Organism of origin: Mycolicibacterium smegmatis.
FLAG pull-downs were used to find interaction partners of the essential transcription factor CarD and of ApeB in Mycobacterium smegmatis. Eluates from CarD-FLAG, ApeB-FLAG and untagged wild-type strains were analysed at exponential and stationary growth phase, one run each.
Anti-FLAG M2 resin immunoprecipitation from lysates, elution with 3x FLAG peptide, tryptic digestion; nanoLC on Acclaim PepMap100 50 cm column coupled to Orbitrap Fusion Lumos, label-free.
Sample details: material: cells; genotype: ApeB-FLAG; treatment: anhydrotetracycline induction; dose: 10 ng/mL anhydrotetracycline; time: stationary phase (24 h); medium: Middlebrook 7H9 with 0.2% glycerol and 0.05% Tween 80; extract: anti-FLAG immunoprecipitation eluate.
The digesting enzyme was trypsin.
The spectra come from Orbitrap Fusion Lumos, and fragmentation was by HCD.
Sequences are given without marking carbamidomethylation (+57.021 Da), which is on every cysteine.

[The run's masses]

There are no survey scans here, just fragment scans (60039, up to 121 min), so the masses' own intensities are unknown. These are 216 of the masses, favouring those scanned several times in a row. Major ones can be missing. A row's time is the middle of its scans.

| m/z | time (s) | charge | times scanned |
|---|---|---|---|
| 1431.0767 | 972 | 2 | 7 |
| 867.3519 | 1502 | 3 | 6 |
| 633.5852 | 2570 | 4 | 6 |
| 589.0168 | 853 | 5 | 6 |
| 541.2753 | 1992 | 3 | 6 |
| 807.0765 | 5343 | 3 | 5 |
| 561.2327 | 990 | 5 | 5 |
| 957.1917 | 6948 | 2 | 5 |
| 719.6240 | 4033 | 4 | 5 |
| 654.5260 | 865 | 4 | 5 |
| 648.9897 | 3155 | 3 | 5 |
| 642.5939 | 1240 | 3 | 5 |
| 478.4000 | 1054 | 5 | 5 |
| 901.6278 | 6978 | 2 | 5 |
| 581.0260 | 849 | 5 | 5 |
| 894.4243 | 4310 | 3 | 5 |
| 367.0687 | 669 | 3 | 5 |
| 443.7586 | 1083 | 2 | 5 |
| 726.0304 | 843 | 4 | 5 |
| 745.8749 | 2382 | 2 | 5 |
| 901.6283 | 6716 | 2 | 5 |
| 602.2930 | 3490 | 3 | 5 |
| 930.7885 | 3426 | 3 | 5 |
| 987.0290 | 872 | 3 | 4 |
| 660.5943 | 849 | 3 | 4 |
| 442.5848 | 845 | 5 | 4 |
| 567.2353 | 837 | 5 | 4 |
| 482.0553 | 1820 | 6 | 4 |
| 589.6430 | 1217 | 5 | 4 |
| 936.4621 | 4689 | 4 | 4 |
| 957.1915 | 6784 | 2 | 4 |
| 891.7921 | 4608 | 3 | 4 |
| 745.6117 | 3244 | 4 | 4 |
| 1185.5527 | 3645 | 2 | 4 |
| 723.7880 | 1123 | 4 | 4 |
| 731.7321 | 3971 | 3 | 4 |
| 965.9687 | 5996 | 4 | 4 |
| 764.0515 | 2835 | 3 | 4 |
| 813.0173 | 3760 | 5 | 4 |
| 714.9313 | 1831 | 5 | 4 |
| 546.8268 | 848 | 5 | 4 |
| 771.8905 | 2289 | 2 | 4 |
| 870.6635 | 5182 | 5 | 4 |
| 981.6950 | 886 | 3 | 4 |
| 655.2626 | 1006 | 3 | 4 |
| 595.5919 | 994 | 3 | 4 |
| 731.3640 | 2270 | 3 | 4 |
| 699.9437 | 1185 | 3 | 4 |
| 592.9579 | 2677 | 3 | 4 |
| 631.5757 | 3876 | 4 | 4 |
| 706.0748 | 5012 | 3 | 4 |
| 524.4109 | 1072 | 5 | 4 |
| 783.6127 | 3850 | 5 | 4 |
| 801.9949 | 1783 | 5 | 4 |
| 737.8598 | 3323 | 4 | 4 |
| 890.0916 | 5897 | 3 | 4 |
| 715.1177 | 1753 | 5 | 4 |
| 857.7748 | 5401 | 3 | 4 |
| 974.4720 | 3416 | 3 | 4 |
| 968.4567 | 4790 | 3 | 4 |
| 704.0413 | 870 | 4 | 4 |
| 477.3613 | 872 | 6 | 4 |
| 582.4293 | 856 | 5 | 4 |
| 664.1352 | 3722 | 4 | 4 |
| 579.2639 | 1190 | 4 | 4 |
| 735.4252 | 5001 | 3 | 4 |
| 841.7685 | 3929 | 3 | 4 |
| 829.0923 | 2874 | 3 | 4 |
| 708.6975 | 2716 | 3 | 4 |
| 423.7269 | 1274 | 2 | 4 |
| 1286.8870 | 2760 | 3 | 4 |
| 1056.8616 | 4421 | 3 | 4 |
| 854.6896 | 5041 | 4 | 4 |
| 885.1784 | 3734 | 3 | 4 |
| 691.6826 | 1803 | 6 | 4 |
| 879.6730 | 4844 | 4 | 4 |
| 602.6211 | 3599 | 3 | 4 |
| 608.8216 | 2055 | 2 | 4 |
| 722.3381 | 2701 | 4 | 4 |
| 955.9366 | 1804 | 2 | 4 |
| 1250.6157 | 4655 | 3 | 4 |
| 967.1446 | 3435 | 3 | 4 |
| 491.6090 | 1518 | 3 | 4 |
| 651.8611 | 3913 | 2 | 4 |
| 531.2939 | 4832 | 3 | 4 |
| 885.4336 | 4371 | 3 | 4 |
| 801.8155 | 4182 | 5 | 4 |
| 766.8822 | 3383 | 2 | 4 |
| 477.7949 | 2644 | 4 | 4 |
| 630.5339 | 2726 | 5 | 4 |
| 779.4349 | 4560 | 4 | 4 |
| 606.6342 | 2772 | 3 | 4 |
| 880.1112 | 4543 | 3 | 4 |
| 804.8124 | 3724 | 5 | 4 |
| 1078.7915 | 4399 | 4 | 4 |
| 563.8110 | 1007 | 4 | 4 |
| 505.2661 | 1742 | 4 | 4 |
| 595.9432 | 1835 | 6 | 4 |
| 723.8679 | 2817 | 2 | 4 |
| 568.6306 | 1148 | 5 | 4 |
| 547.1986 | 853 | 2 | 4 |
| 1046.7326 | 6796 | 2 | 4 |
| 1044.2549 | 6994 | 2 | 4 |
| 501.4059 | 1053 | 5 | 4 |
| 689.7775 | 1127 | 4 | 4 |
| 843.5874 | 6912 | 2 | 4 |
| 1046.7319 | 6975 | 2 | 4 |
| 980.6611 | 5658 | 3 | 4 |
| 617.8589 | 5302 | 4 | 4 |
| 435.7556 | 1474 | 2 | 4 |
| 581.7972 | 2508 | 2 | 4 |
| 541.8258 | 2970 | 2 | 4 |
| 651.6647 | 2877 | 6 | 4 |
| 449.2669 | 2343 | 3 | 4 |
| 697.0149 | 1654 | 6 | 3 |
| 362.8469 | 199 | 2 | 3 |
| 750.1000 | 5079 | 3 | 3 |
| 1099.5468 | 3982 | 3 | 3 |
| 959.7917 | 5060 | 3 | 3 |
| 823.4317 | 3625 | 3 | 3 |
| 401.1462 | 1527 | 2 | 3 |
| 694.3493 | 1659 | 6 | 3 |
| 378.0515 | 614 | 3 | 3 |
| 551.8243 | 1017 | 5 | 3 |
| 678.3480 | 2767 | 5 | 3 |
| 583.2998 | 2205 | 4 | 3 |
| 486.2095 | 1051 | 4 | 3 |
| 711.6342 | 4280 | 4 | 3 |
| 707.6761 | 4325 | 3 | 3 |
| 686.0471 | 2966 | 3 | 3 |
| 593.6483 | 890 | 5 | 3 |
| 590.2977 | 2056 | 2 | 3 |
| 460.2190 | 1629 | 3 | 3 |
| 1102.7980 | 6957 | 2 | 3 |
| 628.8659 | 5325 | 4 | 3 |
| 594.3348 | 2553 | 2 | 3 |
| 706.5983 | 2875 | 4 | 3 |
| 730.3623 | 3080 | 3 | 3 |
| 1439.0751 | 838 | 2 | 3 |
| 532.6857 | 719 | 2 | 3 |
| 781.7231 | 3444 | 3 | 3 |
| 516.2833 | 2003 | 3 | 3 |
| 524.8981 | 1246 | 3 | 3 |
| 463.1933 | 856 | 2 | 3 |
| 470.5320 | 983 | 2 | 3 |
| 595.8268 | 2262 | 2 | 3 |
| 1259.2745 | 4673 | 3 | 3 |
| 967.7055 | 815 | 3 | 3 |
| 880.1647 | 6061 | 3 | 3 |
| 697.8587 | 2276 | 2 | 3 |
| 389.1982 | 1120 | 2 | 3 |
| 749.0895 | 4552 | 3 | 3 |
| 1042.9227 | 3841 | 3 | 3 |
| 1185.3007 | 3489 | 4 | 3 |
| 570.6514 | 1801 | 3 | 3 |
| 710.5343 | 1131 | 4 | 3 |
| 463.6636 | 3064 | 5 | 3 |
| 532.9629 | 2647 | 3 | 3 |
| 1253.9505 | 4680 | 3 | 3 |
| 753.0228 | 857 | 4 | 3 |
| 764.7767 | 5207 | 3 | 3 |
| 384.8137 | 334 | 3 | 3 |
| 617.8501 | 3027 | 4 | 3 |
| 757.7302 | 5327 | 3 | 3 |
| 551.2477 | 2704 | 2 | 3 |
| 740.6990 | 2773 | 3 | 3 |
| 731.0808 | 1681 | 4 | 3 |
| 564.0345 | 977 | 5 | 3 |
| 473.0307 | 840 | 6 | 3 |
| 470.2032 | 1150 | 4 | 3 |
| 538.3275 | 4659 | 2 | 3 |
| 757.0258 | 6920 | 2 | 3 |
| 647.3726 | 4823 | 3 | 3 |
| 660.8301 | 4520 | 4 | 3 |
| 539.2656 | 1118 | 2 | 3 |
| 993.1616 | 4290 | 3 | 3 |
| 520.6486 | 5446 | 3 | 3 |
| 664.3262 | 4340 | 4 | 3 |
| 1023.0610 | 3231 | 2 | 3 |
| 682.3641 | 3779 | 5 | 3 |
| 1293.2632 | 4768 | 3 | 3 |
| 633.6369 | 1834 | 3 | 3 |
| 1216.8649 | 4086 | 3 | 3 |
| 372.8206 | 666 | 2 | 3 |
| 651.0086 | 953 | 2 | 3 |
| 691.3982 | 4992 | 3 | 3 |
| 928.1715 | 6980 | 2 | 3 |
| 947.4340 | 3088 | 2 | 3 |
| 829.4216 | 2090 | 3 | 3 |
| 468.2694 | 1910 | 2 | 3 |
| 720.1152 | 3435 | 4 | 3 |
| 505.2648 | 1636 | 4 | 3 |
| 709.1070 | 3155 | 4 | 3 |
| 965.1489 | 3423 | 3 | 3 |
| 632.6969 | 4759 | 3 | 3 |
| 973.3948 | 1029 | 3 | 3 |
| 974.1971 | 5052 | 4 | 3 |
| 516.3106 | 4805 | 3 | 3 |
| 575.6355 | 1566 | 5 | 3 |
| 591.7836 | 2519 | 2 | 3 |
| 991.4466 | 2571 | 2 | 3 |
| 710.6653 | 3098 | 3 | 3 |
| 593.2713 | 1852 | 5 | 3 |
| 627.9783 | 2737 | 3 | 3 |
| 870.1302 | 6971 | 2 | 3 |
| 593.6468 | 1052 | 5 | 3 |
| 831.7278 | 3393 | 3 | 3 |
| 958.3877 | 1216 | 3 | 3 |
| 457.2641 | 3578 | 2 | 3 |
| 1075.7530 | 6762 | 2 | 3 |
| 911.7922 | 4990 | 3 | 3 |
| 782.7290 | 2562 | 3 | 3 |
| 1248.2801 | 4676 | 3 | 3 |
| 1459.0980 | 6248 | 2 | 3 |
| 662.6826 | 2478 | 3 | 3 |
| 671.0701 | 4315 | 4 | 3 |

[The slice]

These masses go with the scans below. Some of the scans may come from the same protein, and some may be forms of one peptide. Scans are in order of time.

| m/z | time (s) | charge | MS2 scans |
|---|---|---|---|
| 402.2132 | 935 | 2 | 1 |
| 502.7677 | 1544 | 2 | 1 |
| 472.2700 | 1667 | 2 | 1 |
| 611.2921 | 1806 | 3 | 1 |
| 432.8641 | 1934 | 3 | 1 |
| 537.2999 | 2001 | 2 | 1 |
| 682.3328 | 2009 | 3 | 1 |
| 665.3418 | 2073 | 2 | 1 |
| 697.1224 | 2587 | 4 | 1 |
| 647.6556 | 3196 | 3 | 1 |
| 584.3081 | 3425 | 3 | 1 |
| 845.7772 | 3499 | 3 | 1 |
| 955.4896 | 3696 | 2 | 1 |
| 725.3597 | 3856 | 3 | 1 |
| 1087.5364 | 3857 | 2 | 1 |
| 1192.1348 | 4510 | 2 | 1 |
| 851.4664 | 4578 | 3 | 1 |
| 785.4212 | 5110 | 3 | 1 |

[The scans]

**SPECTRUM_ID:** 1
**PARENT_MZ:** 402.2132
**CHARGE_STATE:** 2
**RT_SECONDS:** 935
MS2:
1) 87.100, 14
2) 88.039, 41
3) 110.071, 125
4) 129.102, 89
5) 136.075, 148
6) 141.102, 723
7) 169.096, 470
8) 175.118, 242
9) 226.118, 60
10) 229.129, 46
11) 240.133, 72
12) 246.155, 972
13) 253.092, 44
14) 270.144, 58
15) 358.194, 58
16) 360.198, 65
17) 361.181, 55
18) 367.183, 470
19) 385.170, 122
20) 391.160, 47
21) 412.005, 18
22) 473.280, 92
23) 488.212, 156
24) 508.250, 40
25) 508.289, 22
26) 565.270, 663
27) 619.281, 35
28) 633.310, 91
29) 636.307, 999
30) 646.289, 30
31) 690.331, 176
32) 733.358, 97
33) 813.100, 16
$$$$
Assignments:
| m/z | ion |
|---|---|
| 175.118 | y1 +R |
| 246.155 | y2 +A |
| 360.198 | y3 +N |
| 473.280 | y4 +L |
| 633.310 | y5 +C |
| 690.331 | y6 +G |
| 229.129 | y2-NH3 |
Candidate sequences:
* LGCLNAR, 0.95
Source protein: Serine/threonine protein phosphatase PstP (MSMEG_0033, A0QNG5)
Likely interfering peptide: APAGFDAR, 2+, precursor 402.70. Ions: b2 169.096, b3 240.133, y3 361.181, y4 508.250, y5 565.270, y6 636.307, y7 733.358

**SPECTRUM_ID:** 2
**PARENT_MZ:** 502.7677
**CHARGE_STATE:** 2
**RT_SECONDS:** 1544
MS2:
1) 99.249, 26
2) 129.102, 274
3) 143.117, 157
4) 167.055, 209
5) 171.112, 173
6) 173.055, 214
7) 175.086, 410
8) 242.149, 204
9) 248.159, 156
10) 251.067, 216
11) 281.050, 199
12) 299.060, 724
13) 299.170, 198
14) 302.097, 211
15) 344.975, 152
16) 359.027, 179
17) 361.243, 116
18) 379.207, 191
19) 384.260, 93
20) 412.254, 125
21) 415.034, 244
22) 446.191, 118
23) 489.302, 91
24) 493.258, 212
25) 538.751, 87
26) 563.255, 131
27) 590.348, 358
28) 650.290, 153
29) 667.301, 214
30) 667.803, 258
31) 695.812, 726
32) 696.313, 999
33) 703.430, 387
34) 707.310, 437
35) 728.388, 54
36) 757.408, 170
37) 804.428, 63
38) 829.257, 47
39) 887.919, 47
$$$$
Assignments:
| m/z | ion |
|---|---|
| 248.159 | y2 +TK |
| 361.243 | y3 +I |
| 489.302 | y4 +Q |
| 590.348 | y5 +T |
| 703.430 | y6 +L |
| 173.055 | b2 +DG |
| 302.097 | b3 +E |
| 129.102 | y1-H2O |
Candidate sequences:
* DGELTQITK, 0.99
Source protein: Serine/threonine protein phosphatase PstP (MSMEG_0033, A0QNG5)

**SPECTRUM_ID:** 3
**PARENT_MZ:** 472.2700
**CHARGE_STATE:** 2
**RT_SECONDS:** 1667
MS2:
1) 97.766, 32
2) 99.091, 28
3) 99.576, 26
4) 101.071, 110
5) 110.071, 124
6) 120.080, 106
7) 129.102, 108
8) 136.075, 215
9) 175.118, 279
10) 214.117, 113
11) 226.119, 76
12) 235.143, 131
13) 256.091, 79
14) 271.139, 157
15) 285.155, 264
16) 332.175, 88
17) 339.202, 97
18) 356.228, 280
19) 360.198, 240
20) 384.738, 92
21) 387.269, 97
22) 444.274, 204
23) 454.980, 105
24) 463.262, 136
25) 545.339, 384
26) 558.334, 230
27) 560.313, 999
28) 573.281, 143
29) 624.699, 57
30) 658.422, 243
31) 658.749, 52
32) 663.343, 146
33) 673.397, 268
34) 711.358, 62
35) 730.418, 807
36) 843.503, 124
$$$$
Assignments:
| m/z | ion |
|---|---|
| 175.118 | y1 +R |
| 360.198 | y3 +GQ |
| 560.313 | y5 +SL |
| 673.397 | y6 +L |
| 730.418 | y7 +G |
| 214.117 | b3 +GGV |
| 271.139 | b4 +G |
| 463.262 | precursor-H2O 2+ |
| 101.071 | immonium Q |
Candidate sequences:
* GGVGLSLGQR, 0.99
Source protein: Transmembrane ATP-binding protein ABC transporter cydD (cydD, I7FLK3)
Likely interfering peptide: VGQISAVIR, 2+, precursor 471.79. Ions: b3 285.155, y3 387.269, y5 545.339, y6 658.422, y8 843.503

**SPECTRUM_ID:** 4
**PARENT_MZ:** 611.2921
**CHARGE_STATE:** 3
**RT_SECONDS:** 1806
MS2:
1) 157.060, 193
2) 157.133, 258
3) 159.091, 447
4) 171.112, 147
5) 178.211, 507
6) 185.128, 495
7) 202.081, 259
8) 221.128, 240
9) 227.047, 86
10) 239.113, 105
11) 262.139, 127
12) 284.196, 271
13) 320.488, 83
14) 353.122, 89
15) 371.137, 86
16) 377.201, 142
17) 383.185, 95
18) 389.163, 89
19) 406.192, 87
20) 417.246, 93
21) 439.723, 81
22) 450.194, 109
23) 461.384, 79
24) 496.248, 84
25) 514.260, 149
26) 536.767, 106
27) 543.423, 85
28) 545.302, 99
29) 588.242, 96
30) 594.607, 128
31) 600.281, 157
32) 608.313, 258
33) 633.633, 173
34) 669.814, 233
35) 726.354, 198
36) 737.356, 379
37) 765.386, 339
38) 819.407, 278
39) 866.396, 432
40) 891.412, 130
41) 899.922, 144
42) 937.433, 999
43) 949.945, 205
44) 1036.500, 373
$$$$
Assignments: nothing assigned
Candidate sequences: no confident match

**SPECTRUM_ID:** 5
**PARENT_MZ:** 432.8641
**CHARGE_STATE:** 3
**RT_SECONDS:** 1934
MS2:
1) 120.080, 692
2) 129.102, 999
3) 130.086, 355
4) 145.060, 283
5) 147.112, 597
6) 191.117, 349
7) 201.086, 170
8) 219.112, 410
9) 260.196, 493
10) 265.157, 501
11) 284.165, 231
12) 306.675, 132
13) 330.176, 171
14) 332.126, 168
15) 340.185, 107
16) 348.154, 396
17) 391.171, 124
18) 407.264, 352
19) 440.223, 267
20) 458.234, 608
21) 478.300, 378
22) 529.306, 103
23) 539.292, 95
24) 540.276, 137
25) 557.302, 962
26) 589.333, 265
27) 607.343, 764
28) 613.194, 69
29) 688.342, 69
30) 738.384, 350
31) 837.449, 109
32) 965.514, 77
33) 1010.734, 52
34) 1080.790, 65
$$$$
Assignments: nothing assigned
Candidate sequences: not identified
Seems to contain ions of: SGGKQVMEAFLK, 3+, precursor 432.23. Ions: b2 145.060, y1 147.112, y2 260.196, b4 330.176, y3 407.264, b5 458.234, y4 478.300, b6 557.302, y5 607.343, b7 688.342, y6 738.384, y7 837.449, y8 965.514

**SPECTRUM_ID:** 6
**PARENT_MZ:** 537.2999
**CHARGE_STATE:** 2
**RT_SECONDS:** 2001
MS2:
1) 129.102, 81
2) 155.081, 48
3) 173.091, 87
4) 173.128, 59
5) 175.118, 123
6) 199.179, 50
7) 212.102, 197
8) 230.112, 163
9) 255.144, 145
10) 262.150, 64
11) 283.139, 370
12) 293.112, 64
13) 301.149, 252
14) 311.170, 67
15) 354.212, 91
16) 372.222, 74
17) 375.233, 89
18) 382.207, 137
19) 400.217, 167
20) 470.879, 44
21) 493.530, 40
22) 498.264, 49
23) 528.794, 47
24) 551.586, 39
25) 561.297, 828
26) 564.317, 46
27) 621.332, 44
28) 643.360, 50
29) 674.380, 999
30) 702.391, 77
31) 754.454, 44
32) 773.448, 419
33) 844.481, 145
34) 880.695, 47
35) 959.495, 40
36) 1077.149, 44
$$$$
Assignments:
| m/z | ion |
|---|---|
| 175.118 | y1 +R |
| 262.150 | y2 +S |
| 375.233 | y3 +L |
| 561.297 | y5 +GE |
| 674.380 | y6 +I |
| 773.448 | y7 +V |
| 844.481 | y8 +A |
| 230.112 | b3 +GAT |
| 301.149 | b4 +A |
| 400.217 | b5 +V |
| 212.102 | b3-H2O |
| 283.139 | b4-H2O |
| 382.207 | b5-H2O |
| 372.222 | a5 |
| 155.081 | internal AT-H2O |
| 173.091 | internal AT |
Candidate sequences:
* GATAVIGELSR, 0.99
Source protein: Transmembrane ATP-binding protein ABC transporter cydD (cydD, I7FLK3)

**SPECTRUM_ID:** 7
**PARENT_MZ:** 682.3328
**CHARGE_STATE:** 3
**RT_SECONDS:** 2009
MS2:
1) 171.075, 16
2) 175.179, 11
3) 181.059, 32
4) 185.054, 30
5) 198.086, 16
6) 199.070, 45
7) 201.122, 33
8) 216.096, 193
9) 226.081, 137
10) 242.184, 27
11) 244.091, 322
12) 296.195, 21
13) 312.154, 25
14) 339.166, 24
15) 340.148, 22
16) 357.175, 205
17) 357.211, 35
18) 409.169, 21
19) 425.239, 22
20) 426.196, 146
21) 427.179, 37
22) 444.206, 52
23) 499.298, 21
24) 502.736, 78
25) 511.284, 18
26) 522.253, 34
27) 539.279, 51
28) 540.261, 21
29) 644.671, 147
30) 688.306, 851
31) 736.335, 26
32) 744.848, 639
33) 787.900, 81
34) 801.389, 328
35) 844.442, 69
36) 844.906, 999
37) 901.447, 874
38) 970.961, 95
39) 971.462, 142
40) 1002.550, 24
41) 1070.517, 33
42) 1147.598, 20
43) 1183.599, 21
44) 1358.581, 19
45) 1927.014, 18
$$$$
Assignments:
| m/z | ion |
|---|---|
| 502.736 | y8 2+ |
| 688.306 | y12 2+ |
| 744.848 | y13 2+ +I |
| 801.389 | y14 2+ +L |
| 844.906 | y15 2+ +S |
| 901.447 | y16 2+ +L |
| 244.091 | b2 +NE |
| 357.175 | b3 +L |
| 444.206 | b4 +S |
| 1358.581 | y12-NH3 |
| 736.335 | y13-NH3 2+ |
| 226.081 | b2-H2O |
| 339.166 | b3-H2O |
| 340.148 | b3-NH3 |
| 426.196 | b4-H2O |
| 427.179 | b4-NH3 |
| 539.279 | b5-H2O |
| 540.261 | b5-NH3 |
| 216.096 | a2 |
| 201.122 | internal LS |
Candidate sequences:
* NELSLIGANENRDNLGCR, 0.90
Source protein: Serine/threonine protein phosphatase PstP (MSMEG_0033, A0QNG5)

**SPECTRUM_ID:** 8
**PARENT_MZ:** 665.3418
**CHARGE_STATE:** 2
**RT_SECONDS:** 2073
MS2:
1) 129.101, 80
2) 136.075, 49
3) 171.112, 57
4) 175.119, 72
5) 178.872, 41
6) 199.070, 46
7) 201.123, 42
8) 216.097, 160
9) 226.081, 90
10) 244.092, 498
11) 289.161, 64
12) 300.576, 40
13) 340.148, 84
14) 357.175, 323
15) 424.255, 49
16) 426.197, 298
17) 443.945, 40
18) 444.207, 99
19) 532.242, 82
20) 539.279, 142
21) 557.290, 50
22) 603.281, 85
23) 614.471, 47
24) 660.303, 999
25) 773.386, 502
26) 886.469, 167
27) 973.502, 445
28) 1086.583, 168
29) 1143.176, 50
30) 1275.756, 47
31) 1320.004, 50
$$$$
Compared with scan 7, the neutral mass is about 715.31 Da lighter. Recurring here: scan 7's b2, b3 and b4.
Assignments:
| m/z | ion |
|---|---|
| 175.119 | y1 +R |
| 289.161 | y2 +N |
| 532.242 | y4 +NE |
| 603.281 | y5 +A |
| 660.303 | y6 +G |
| 773.386 | y7 +I |
| 886.469 | y8 +L |
| 973.502 | y9 +S |
| 1086.583 | y10 +L |
| 244.092 | b2 +NE |
| 357.175 | b3 +L |
| 444.207 | b4 +S |
| 557.290 | b5 +L |
| 226.081 | b2-H2O |
| 340.148 | b3-NH3 |
| 426.197 | b4-H2O |
| 539.279 | b5-H2O |
| 216.097 | a2 |
| 171.112 | internal IG |
| 201.123 | internal LS |
Candidate sequences:
* NELSLIGANENR, 0.99
Source protein: Serine/threonine protein phosphatase PstP (MSMEG_0033, A0QNG5)

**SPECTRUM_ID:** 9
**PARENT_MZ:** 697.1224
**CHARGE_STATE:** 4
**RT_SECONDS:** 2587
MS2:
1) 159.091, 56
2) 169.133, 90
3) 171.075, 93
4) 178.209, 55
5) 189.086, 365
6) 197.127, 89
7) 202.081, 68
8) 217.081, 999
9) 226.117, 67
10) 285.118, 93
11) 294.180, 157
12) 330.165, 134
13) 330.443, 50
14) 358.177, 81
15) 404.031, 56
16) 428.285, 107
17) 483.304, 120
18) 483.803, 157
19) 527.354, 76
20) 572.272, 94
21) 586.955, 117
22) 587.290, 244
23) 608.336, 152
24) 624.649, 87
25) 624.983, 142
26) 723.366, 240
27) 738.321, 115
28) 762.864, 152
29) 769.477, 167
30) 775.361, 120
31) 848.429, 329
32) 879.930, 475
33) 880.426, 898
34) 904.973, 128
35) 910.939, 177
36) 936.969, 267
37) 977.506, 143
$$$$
Assignments:
| m/z | ion |
|---|---|
| 428.285 | y4 |
| 527.354 | y5 +V |
| 769.477 | y7 +IE |
| 483.304 | y9 2+ +PV |
| 762.864 | b14 2+ |
| 910.939 | b18 2+ |
Candidate sequences:
* LCAEPHPPTGHEVVPAGAPVIEVPALK, 0.60
Source protein: Transmembrane ATP-binding protein ABC transporter cydD (cydD, I7FLK3), if the peptide is right

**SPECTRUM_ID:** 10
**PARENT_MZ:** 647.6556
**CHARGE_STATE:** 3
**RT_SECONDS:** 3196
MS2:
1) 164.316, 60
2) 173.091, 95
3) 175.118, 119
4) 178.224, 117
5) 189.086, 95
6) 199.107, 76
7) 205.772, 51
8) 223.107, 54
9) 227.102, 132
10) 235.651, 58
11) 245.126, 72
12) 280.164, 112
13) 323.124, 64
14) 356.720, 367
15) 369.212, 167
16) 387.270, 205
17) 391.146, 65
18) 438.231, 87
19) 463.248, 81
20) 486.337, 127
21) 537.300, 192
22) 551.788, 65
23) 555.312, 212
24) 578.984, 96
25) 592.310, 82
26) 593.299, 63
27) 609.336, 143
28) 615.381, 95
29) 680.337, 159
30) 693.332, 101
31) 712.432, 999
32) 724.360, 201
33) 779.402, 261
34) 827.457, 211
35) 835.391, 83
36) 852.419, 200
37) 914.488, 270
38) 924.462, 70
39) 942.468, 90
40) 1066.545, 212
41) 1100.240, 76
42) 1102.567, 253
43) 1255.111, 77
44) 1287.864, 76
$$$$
Assignments:
| m/z | ion |
|---|---|
| 175.118 | y1 +R |
| 609.336 | y5 |
| 724.360 | y6 +D |
| 852.419 | y7 +Q |
| 680.337 | b7 |
| 779.402 | b8 +V |
| 942.468 | b9 +Y |
| 592.310 | y5-NH3 |
| 835.391 | y7-NH3 |
| 924.462 | b9-H2O |
Candidate sequences:
* SVAHDVAVYFQDSYLAR, 0.90
Source protein: Metal-dependent hydrolase (MSMEI_3588, I7GA74)
Likely interfering peptide: TAPTVASVLSTSDPEVIVR, 3+, precursor 648.02. Ions: b2 173.091, y3 387.270, y4 486.337, y5 615.381, y6 712.432, y7 827.457, y8 914.488, y10 1102.567

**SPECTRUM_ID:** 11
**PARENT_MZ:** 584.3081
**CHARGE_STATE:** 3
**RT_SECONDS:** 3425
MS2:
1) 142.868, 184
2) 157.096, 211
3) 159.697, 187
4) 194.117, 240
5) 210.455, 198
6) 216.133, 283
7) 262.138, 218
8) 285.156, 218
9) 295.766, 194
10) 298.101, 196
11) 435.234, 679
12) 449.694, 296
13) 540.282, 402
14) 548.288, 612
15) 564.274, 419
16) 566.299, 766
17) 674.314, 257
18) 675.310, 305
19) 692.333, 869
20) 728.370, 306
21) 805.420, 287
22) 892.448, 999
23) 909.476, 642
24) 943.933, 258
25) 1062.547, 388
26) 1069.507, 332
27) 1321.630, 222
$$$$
Assignments:
| m/z | ion |
|---|---|
| 435.234 | y3 +PYR |
| 564.274 | y4 +E |
| 692.333 | y5 +Q |
| 805.420 | y6 +L |
| 892.448 | y7 +S |
| 1062.547 | y9 +GI |
| 157.096 | b2 +GV |
| 285.156 | b3 +Q |
| 674.314 | y5-H2O |
| 675.310 | y5-NH3 |
| 728.370 | b8-H2O |
Candidate sequences:
* GVQGSFLGISLQEPYR, 0.99
Source protein: Serine/threonine protein phosphatase PstP (MSMEG_0033, A0QNG5)

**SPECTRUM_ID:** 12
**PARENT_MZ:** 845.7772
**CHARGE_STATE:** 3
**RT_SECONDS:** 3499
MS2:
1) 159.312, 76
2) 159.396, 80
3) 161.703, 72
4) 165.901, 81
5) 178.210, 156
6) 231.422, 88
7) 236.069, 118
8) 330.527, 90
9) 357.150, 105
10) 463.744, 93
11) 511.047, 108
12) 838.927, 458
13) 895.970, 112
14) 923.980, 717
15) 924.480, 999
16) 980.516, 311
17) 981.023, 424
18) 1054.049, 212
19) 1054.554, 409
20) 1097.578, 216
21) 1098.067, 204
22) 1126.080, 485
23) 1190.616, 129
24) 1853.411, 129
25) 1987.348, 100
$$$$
Assignments:
| m/z | ion |
|---|---|
| 838.927 | y14 2+ |
| 923.980 | y16 2+ +GI |
| 980.516 | y17 2+ +L |
| 1054.049 | y18 2+ +F |
| 1097.578 | y19 2+ +S |
| 1126.080 | y20 2+ +G |
| 924.480 | y16 2+ isotope |
| 981.023 | y17 2+ isotope |
| 1054.554 | y18 2+ isotope |
Candidate sequences:
* GVQGSFLGISLQEPYRLGCLNAR, 0.90
Source protein: Serine/threonine protein phosphatase PstP (MSMEG_0033, A0QNG5)

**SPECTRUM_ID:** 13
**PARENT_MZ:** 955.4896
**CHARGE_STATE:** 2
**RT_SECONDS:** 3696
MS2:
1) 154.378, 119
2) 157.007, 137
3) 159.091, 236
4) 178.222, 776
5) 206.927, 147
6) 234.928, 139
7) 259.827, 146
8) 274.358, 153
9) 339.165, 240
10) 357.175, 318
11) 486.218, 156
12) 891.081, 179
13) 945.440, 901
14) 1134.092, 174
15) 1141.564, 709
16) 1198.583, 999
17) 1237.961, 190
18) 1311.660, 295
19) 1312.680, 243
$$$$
Assignments:
| m/z | ion |
|---|---|
| 945.440 | y8 |
| 1141.564 | y10 +PV |
| 1198.583 | y11 +G |
| 1311.660 | y12 +L |
| 357.175 | b3 +ENL |
| 486.218 | b4 +E |
| 339.165 | b3-H2O |
Candidate sequences:
* ENLELLGPVPGLDEVCR, 0.90
Source protein: Transmembrane ATP-binding protein ABC transporter cydD (cydD, I7FLK3)

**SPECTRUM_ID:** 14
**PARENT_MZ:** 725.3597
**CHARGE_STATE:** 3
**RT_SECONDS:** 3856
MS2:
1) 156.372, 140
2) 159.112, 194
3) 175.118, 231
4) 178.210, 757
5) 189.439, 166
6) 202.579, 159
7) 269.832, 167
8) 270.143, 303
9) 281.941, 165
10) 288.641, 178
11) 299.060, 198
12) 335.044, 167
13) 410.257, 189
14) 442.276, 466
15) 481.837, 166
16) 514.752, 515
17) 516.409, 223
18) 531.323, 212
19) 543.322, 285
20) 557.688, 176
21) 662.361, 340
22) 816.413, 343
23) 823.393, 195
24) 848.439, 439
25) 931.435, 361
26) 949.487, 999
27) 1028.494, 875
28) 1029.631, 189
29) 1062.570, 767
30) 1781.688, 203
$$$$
Assignments:
| m/z | ion |
|---|---|
| 175.118 | y1 +R |
| 442.276 | y4 +PLG |
| 543.322 | y5 +T |
| 816.413 | y8 +GSE |
| 931.435 | y9 +D |
| 1028.494 | y10 +P |
| 514.752 | y10 2+ |
| 159.112 | a2 |
Candidate sequences:
* SVGFDEVLGELPDGSETPLGR, 0.90
Source protein: Transmembrane ATP-binding protein ABC transporter cydD (cydD, I7FLK3)
Likely interfering peptide: VSTVITWMATIAR, 2+, precursor 724.90. Ions: y5 531.323, y6 662.361, y7 848.439, y8 949.487, y9 1062.570

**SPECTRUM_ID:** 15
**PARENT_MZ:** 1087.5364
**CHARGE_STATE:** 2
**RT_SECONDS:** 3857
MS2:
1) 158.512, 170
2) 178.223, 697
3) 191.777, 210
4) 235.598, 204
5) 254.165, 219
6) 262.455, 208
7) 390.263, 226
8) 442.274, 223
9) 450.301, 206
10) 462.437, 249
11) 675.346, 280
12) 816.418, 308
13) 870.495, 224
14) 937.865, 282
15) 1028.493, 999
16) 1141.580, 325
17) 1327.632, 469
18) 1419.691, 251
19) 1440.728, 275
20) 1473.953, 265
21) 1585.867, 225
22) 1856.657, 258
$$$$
The same neutral mass as scan 14, at another charge and at about the same time. Recurring here: that scan's y4, y8 and y10.
Assignments:
| m/z | ion |
|---|---|
| 442.274 | y4 |
| 816.418 | y8 |
| 1028.493 | y10 +PD |
| 1141.580 | y11 +L |
| 1327.632 | y13 +GE |
| 1440.728 | y14 +L |
Candidate sequences:
* SVGFDEVLGELPDGSETPLGR, 0.90
Source protein: Transmembrane ATP-binding protein ABC transporter cydD (cydD, I7FLK3)

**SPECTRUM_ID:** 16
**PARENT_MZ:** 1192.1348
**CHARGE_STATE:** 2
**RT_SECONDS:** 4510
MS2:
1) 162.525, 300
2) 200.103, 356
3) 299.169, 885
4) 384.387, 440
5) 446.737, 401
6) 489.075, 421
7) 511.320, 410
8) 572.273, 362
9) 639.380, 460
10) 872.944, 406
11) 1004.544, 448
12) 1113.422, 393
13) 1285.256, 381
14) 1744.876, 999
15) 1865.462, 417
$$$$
Assignments:
| m/z | ion |
|---|---|
| 1004.544 | y9 |
| 1744.876 | y17 |
| 872.944 | y17 2+ |
| 200.103 | b2 +AQ |
| 299.169 | b3 +V |
| 639.380 | b7 |
Candidate sequences:
* AQVVAGLPGGTLDEAFAQIGELAR, 0.60
Source protein: Serine/threonine protein phosphatase PstP (MSMEG_0033, A0QNG5), if the peptide is right

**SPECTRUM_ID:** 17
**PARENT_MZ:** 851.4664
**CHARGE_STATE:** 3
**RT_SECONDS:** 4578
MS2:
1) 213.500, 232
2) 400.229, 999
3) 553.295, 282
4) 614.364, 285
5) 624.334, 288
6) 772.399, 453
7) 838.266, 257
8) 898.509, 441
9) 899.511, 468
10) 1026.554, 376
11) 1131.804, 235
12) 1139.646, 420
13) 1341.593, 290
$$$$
Assignments:
| m/z | ion |
|---|---|
| 400.229 | y3 +PQR |
| 614.364 | y5 +TL |
| 898.509 | y8 +GVQ |
| 1026.554 | y9 +Q |
| 1139.646 | y10 +L |
| 553.295 | b6-H2O |
| 624.334 | b7-H2O |
| 899.511 | y8 isotope |
Candidate sequences:
* DLGATLAPQSAFQLLQGVQTLPQR, 0.60
Source protein: O-acetylhomoserine/O-acetylserine sulfhydrylase (MSMEI_0232, I7FCS7), if the peptide is right

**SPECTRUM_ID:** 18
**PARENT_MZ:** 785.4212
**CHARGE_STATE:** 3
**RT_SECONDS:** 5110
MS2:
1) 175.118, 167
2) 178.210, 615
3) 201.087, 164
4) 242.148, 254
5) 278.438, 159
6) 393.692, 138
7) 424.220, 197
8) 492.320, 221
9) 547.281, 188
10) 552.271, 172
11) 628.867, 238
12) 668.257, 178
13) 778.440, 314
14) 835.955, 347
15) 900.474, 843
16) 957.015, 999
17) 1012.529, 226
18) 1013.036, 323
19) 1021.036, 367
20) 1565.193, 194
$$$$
Assignments:
| m/z | ion |
|---|---|
| 175.118 | y1 +R |
| 492.320 | y8 2+ |
| 628.867 | y11 2+ +SAD |
| 778.440 | y14 2+ +VAE |
| 835.955 | y15 2+ +D |
| 900.474 | y16 2+ +E |
| 957.015 | y17 2+ +I |
| 1021.036 | y18 2+ +Q |
| 201.087 | b2 +EA |
| 1012.529 | y18-NH3 2+ |
| 424.220 | b4-H2O |
| 242.148 | internal LQ |
| 1013.036 | y18-NH3 2+ isotope |
Candidate sequences:
* EALQIEDVAESADRLIELALR, 0.90
Source protein: Serine/threonine protein phosphatase PstP (MSMEG_0033, A0QNG5)

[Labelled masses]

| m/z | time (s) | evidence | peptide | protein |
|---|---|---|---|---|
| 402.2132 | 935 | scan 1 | LGCLNAR | Serine/threonine protein phosphatase PstP (A0QNG5) |
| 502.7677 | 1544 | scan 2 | DGELTQITK | Serine/threonine protein phosphatase PstP (A0QNG5) |
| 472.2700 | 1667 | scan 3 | GGVGLSLGQR | cydD |
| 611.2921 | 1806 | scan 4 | unknown | - |
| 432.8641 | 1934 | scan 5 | unknown | - |
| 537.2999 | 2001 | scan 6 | GATAVIGELSR | cydD |
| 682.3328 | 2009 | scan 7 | NELSLIGANENRDNLGCR | Serine/threonine protein phosphatase PstP (A0QNG5) |
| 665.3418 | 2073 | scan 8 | NELSLIGANENR | Serine/threonine protein phosphatase PstP (A0QNG5) |
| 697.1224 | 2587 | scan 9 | LCAEPHPPTGHEVVPAGAPVIEVPALK (uncertain) | cydD, if the peptide is right |
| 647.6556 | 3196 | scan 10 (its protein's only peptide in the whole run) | SVAHDVAVYFQDSYLAR | Metal-dependent hydrolase (I7GA74) (rests on one peptide) |
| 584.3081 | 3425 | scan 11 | GVQGSFLGISLQEPYR | Serine/threonine protein phosphatase PstP (A0QNG5) |
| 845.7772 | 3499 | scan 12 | GVQGSFLGISLQEPYRLGCLNAR | Serine/threonine protein phosphatase PstP (A0QNG5) |
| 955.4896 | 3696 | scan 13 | ENLELLGPVPGLDEVCR | cydD |
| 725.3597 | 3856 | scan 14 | SVGFDEVLGELPDGSETPLGR | cydD |
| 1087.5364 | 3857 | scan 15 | SVGFDEVLGELPDGSETPLGR | cydD |
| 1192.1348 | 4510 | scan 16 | AQVVAGLPGGTLDEAFAQIGELAR (uncertain) | Serine/threonine protein phosphatase PstP (A0QNG5), if the peptide is right |
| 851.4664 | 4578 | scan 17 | DLGATLAPQSAFQLLQGVQTLPQR (uncertain) | O-acetylhomoserine/O-acetylserine sulfhydrylase (I7FCS7), if the peptide is right |
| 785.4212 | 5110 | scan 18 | EALQIEDVAESADRLIELALR | Serine/threonine protein phosphatase PstP (A0QNG5) |

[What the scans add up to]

- Scans 1, 2, 7, 8, 11, 12 and 18: 7 peptides of Serine/threonine protein phosphatase PstP (MSMEG_0033, A0QNG5). These scans cover residues 123-131, 201-221 and 338-378 of its 512 residues. Scan 16 may belong here too.
- Scans 3, 6, 13, 14 and 15: 4 peptides of Transmembrane ATP-binding protein ABC transporter cydD (cydD, I7FLK3). These scans cover residues 63-73 and 389-436 of its 509 residues. Scan 9 may belong here too.